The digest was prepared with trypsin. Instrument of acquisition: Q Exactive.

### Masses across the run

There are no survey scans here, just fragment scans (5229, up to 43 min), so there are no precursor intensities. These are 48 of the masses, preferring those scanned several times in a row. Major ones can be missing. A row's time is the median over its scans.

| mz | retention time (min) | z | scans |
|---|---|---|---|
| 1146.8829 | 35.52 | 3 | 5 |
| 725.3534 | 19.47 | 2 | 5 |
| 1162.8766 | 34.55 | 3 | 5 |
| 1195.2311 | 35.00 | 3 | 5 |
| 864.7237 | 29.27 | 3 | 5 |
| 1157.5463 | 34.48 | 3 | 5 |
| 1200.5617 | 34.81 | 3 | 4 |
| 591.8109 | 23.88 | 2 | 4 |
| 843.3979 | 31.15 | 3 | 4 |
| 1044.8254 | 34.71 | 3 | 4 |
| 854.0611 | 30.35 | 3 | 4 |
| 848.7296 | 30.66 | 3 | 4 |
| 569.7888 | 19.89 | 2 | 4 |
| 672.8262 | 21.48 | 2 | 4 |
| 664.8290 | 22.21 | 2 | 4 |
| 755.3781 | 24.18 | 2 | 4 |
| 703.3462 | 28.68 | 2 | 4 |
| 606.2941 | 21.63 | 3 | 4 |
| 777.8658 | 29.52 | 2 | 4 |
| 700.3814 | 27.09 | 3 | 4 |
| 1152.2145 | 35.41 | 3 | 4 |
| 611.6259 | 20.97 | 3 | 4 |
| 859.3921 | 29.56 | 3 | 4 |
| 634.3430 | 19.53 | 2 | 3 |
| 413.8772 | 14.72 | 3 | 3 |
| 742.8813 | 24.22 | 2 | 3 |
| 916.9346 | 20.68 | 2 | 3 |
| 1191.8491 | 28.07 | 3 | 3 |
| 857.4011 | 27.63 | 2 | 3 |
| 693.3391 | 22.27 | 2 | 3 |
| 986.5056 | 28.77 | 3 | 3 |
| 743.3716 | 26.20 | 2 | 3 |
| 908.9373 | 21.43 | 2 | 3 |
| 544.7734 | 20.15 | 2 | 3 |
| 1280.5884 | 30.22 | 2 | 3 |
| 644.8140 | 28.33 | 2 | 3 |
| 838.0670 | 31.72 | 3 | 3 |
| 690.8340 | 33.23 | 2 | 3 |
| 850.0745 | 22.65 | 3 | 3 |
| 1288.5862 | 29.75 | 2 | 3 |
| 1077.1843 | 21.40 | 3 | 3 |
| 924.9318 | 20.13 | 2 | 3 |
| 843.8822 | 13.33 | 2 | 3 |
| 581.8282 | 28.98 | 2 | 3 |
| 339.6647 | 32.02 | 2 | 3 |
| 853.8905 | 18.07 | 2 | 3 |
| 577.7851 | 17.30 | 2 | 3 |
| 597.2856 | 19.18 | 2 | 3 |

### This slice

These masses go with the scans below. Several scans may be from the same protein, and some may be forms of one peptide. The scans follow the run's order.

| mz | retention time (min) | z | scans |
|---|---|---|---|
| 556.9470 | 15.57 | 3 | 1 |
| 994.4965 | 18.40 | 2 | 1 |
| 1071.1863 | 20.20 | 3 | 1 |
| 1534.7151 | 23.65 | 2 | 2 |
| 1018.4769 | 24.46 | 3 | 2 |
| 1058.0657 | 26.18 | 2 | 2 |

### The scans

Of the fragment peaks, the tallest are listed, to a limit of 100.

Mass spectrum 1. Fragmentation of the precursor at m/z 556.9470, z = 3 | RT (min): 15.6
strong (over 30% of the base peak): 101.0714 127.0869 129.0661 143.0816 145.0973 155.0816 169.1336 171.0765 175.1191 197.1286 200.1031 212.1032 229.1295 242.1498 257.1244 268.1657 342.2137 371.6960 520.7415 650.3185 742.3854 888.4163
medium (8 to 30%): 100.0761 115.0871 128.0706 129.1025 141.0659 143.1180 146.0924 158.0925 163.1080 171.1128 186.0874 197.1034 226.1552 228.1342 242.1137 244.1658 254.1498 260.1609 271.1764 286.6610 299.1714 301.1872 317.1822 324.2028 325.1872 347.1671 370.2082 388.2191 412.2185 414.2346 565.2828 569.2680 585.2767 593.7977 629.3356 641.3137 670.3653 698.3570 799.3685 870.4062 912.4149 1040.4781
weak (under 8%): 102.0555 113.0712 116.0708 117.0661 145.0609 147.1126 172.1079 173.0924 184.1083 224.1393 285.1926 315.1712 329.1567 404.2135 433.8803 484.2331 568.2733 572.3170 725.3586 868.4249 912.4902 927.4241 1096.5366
Candidate: GAAGIP[Oxidation]GP[Oxidation]KGDRGDSGPK, 75%; or something else, 25%
Peaks accounted for: 129.0661 (b2), 257.1244 (b4), 101.0714 (a2), 650.3185 (y13^2+), 242.1498 (internal AGI), 342.2137 (a5), 200.1031 (b3), 229.1295 (a4), 888.4163 (y9), 388.2191 (y4), 299.1714 (internal GP[Oxidation]K), 641.3137 (b14^2+), 129.1025 (y1-H2O), 870.4062 (y9-H2O), 244.1658 (y2), 565.2828 (y11^2+), 698.3570 (y7-H2O), 226.1552 (y2-H2O), 370.2082 (b5), 593.7977 (y12^2+), 412.2185 (internal P[Oxidation]GP[Oxidation]K), 301.1872 (y3), 585.2767 (y12-NH3^2+), 242.1137 (internal SGP), 147.1126 (y1), 329.1567 (internal GDR), 172.1079 (a3)

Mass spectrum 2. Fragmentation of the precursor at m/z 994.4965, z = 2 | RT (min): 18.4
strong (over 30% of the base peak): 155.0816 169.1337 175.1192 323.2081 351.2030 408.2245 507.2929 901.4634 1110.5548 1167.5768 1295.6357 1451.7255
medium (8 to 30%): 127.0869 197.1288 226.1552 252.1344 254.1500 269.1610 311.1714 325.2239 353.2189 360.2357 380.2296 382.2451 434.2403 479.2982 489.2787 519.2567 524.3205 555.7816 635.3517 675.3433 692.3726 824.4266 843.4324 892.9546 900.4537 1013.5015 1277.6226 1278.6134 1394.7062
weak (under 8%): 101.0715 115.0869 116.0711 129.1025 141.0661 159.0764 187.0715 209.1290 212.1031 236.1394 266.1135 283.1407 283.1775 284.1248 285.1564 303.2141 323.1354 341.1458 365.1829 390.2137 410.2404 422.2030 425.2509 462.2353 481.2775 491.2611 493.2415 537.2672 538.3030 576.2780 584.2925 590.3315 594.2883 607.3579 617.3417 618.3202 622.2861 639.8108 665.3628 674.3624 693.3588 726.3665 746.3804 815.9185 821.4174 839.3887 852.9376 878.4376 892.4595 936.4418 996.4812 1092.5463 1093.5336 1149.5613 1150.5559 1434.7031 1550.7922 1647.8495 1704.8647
Candidate: GEPGPTGIQGPPGPAGEEGKR, 99%
Peaks accounted for: 901.4634 (y19^2+), 1295.6357 (b15-H2O), 175.1192 (y1), 360.2357 (y3), 489.2787 (y4), 824.4266 (y17^2+), 675.3433 (y6), 843.4324 (y8), 252.1344 (internal PGP), 900.4537 (y9), 892.9546 (y19-NH3^2+), 852.9376 (y18^2+), 341.1458 (b4), 323.1354 (b4-H2O), 187.0715 (b2), 1704.8647 (y18), 1647.8495 (y17), 1550.7922 (y16), 618.3202 (y5), 266.1135 (b3-H2O), 284.1248 (b3), 159.0764 (a2), 892.4595 (y19-H2O^2+), 815.9185 (y17-NH3^2+), 283.1407 (internal QGP), 303.2141 (y2), 101.0715 (Imm-Q), 746.3804 (y7)

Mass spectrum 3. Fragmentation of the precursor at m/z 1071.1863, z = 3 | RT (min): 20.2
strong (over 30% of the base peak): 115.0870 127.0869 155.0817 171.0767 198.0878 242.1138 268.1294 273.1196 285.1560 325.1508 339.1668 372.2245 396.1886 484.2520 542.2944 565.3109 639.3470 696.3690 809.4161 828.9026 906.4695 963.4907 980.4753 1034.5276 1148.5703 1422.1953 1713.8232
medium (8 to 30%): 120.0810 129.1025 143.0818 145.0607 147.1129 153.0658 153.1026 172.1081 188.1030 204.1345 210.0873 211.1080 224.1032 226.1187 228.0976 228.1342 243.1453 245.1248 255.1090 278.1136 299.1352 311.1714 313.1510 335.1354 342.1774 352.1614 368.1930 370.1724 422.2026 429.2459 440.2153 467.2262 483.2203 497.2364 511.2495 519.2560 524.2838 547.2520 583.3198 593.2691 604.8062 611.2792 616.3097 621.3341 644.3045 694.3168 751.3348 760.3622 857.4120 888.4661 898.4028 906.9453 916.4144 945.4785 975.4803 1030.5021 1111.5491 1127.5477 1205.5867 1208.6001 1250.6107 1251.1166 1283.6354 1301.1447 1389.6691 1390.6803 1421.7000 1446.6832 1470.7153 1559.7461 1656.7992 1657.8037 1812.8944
Candidate: GSAGPP[Oxidation]GATGFPGAAGRVGPP[Oxidation]GPSGNAGAP[Oxidation]GPP[Oxidation]GPAGK, 15%; or GSAGPP[Oxidation]GATGFP[Oxidation]GAAGRVGPPGPSGNAGAP[Oxidation]GPP[Oxidation]GPAGK, 15%; or something else, 70%
The peaks do not settle the modification site.
Peaks accounted for (first sequence): 639.3470 (y7), 1148.5703 (y27^2+), 242.1138 (internal P[Oxidation]GA), 542.2944 (y6), 809.4161 (y9), 339.1668 (internal AGPP[Oxidation]), 268.1294 (internal GPP[Oxidation]), 372.2245 (y4), 396.1886 (internal P[Oxidation]GPAG), 1422.1953 (y33^2+ isotope), 325.1508 (internal GPP[Oxidation]G), 198.0878 (b3-H2O), 273.1196 (b4), 696.3690 (y8), 313.1510 (internal SAGP), 204.1345 (y2), 370.1724 (b5), 352.1614 (b5-H2O), 255.1090 (b4-H2O), 1251.1166 (y29^2+ isotope), 611.2792 (b8), 188.1030 (a3), 751.3348 (b10-H2O), 1301.1447 (y30^2+), 593.2691 (b8-H2O), 299.1352 (internal GPSG), 342.1774 (a5), 429.2459 (y5), 226.1187 (internal AGP), 1421.7000 (y33^2+), 694.3168 (b9-H2O), 129.1025 (y1-H2O), 497.2364 (internal PP[Oxidation]GATG), 547.2520 (internal P[Oxidation]GATGF), 145.0607 (b2), 440.2153 (internal PP[Oxidation]GAT), 898.4028 (b11-H2O), 245.1248 (a4), 1250.6107 (y29^2+), 483.2203 (b6), 120.0810 (Imm-F), 147.1129 (y1), 916.4144 (b11)

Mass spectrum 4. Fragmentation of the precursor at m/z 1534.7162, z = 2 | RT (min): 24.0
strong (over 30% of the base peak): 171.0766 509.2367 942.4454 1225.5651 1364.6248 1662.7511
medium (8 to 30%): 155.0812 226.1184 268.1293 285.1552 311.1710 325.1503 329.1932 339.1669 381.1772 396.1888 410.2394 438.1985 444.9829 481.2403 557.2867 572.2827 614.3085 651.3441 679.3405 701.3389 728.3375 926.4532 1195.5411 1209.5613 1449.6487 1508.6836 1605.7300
Candidate: GIP[Oxidation]GPPGSP[Oxidation]GPQGFQGPPGEPGEPGSSGPMGPR, 30%; or GIPGPP[Oxidation]GSP[Oxidation]GPQGFQGPPGEPGEPGSSGPMGPR, 5%; or something else, 65%
The peaks do not settle the modification site.
Peaks accounted for (first sequence): 1225.5651 (y13), 942.4454 (y10), 171.0766 (internal P[Oxidation]G), 509.2367 (internal P[Oxidation]GPPGS), 1662.7511 (y18), 1364.6248 (y29^2+), 396.1888 (internal P[Oxidation]GPQ), 1605.7300 (y17), 614.3085 (y6), 339.1669 (internal PPGS), 1195.5411 (y25^2+), 438.1985 (internal PGEPG), 1508.6836 (y16), 701.3389 (y7), 679.3405 (b8), 557.2867 (y5), 381.1772 (internal PPGE), 268.1293 (internal P[Oxidation]GP), 329.1932 (y3), 651.3441 (a8), 155.0812 (internal GP), 226.1184 (internal PQ), 1449.6487 (y31^2+)

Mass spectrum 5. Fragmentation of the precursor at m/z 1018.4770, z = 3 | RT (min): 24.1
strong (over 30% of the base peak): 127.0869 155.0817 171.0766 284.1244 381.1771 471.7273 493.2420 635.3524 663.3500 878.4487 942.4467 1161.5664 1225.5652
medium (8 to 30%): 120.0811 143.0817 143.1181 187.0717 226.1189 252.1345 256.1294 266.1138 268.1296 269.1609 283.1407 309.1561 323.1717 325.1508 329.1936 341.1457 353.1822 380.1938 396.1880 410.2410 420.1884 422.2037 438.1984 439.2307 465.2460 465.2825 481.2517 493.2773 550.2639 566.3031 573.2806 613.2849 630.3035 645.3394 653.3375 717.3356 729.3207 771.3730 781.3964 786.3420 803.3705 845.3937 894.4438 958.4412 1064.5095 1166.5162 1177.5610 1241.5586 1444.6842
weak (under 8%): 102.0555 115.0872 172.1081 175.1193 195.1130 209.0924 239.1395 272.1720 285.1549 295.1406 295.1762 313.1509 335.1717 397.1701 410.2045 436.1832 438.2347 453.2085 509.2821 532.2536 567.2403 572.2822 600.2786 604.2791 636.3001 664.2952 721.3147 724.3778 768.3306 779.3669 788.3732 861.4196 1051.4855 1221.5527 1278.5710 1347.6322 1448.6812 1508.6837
Candidate: GIPGPPGSP[Oxidation]GPQGFQGPPGEPGEPGSSGPMGPR with an M+1 precursor, 70%; or GIP[Oxidation]GPPGSPGPQGFQGPPGEPGEPGSSGPMGPR with an M+1 precursor, 10%; or something else, 20%
The peaks do not settle the modification site.
Peaks accounted for (first sequence): 942.4467 (y10), 1225.5652 (y13), 471.7273 (y10^2+), 663.3500 (b8), 635.3524 (a8), 803.3705 (y17^2+), 845.3937 (y9), 613.2849 (y13^2+), 329.1936 (y3), 120.0811 (Imm-F), 645.3394 (b8-H2O), 143.1181 (a2), 175.1193 (y1), 102.0555 (Imm-E), 272.1720 (y2), 1508.6837 (y16), 788.3732 (y8), 604.2791 (y13-H2O^2+)

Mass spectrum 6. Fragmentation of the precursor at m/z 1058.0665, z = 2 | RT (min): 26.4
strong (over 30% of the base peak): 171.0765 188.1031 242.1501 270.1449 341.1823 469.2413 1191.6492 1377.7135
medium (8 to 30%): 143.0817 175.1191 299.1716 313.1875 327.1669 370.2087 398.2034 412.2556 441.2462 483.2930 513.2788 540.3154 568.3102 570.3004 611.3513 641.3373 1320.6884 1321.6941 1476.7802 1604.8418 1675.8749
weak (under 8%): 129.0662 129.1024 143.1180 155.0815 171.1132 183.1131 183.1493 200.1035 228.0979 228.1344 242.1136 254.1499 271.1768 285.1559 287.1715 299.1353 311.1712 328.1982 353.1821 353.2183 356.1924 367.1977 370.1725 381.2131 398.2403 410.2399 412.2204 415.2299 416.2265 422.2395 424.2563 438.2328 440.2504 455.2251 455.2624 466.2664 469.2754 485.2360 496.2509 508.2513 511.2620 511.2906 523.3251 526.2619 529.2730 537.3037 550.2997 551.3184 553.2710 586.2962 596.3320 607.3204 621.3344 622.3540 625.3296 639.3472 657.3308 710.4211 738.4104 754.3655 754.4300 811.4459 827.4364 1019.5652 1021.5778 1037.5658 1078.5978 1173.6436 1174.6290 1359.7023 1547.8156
Candidate: GIPGVSGSVGEPGPIGISGPPGAR, 90%
Peaks accounted for: 1604.8418 (y18), 568.3102 (b7), 641.3373 (y7), 483.2930 (a6), 540.3154 (a7), 175.1191 (y1), 143.1180 (a2), 1021.5778 (y11), 1547.8156 (y17), 171.1132 (b2), 1078.5978 (y12), 424.2563 (b5), 550.2997 (b7-H2O), 511.2906 (b6), 754.4300 (y8)

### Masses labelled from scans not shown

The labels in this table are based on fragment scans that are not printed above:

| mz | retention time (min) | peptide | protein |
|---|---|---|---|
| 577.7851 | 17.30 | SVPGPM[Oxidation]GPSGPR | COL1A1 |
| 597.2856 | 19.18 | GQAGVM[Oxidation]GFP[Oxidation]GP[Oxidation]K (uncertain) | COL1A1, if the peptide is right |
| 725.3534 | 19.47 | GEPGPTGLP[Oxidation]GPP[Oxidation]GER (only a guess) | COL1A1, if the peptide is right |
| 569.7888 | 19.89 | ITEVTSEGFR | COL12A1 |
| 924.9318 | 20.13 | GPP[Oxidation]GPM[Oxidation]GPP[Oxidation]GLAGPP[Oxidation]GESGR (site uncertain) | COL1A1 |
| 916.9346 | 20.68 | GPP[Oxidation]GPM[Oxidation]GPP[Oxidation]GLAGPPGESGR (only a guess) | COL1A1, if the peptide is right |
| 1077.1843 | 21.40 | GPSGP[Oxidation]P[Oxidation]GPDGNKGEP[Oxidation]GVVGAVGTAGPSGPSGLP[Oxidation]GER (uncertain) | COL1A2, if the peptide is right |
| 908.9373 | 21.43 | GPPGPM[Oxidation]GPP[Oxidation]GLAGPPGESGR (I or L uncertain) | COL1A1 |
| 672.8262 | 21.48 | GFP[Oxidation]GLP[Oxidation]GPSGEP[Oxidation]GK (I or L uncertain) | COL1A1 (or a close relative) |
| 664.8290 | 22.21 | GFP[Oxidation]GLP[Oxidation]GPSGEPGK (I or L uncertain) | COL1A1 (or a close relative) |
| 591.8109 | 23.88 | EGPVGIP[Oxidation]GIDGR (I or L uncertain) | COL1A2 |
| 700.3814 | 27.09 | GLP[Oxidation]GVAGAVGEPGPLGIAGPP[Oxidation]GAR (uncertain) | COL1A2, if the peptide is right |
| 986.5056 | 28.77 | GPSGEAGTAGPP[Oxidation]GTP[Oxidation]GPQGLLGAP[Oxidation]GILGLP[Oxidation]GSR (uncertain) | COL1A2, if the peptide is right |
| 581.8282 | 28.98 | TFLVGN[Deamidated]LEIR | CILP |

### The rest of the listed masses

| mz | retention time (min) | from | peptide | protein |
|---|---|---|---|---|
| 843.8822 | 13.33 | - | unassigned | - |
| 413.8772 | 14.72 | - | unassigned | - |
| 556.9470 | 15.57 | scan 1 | GAAGIP[Oxidation]GP[Oxidation]KGDRGDSGPK (uncertain) | - |
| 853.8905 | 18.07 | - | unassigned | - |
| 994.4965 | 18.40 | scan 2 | GEPGPTGIQGPPGPAGEEGKR | - |
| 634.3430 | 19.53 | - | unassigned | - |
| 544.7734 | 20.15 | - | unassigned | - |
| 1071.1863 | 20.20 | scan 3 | GSAGPP[Oxidation]GATGFPGAAGRVGPP[Oxidation]GPSGNAGAP[Oxidation]GPP[Oxidation]GPAGK (only a guess) | - |
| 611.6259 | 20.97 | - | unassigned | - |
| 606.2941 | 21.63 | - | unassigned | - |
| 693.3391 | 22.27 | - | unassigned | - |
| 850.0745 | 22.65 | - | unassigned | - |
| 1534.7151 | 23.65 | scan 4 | GIP[Oxidation]GPPGSP[Oxidation]GPQGFQGPPGEPGEPGSSGPMGPR (only a guess) | - |
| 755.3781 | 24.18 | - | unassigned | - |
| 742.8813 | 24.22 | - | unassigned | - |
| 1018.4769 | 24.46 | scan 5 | GIPGPPGSP[Oxidation]GPQGFQGPPGEPGEPGSSGPMGPR with an M+1 precursor (site uncertain) | - |
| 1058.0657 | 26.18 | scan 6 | GIPGVSGSVGEPGPIGISGPPGAR | - |
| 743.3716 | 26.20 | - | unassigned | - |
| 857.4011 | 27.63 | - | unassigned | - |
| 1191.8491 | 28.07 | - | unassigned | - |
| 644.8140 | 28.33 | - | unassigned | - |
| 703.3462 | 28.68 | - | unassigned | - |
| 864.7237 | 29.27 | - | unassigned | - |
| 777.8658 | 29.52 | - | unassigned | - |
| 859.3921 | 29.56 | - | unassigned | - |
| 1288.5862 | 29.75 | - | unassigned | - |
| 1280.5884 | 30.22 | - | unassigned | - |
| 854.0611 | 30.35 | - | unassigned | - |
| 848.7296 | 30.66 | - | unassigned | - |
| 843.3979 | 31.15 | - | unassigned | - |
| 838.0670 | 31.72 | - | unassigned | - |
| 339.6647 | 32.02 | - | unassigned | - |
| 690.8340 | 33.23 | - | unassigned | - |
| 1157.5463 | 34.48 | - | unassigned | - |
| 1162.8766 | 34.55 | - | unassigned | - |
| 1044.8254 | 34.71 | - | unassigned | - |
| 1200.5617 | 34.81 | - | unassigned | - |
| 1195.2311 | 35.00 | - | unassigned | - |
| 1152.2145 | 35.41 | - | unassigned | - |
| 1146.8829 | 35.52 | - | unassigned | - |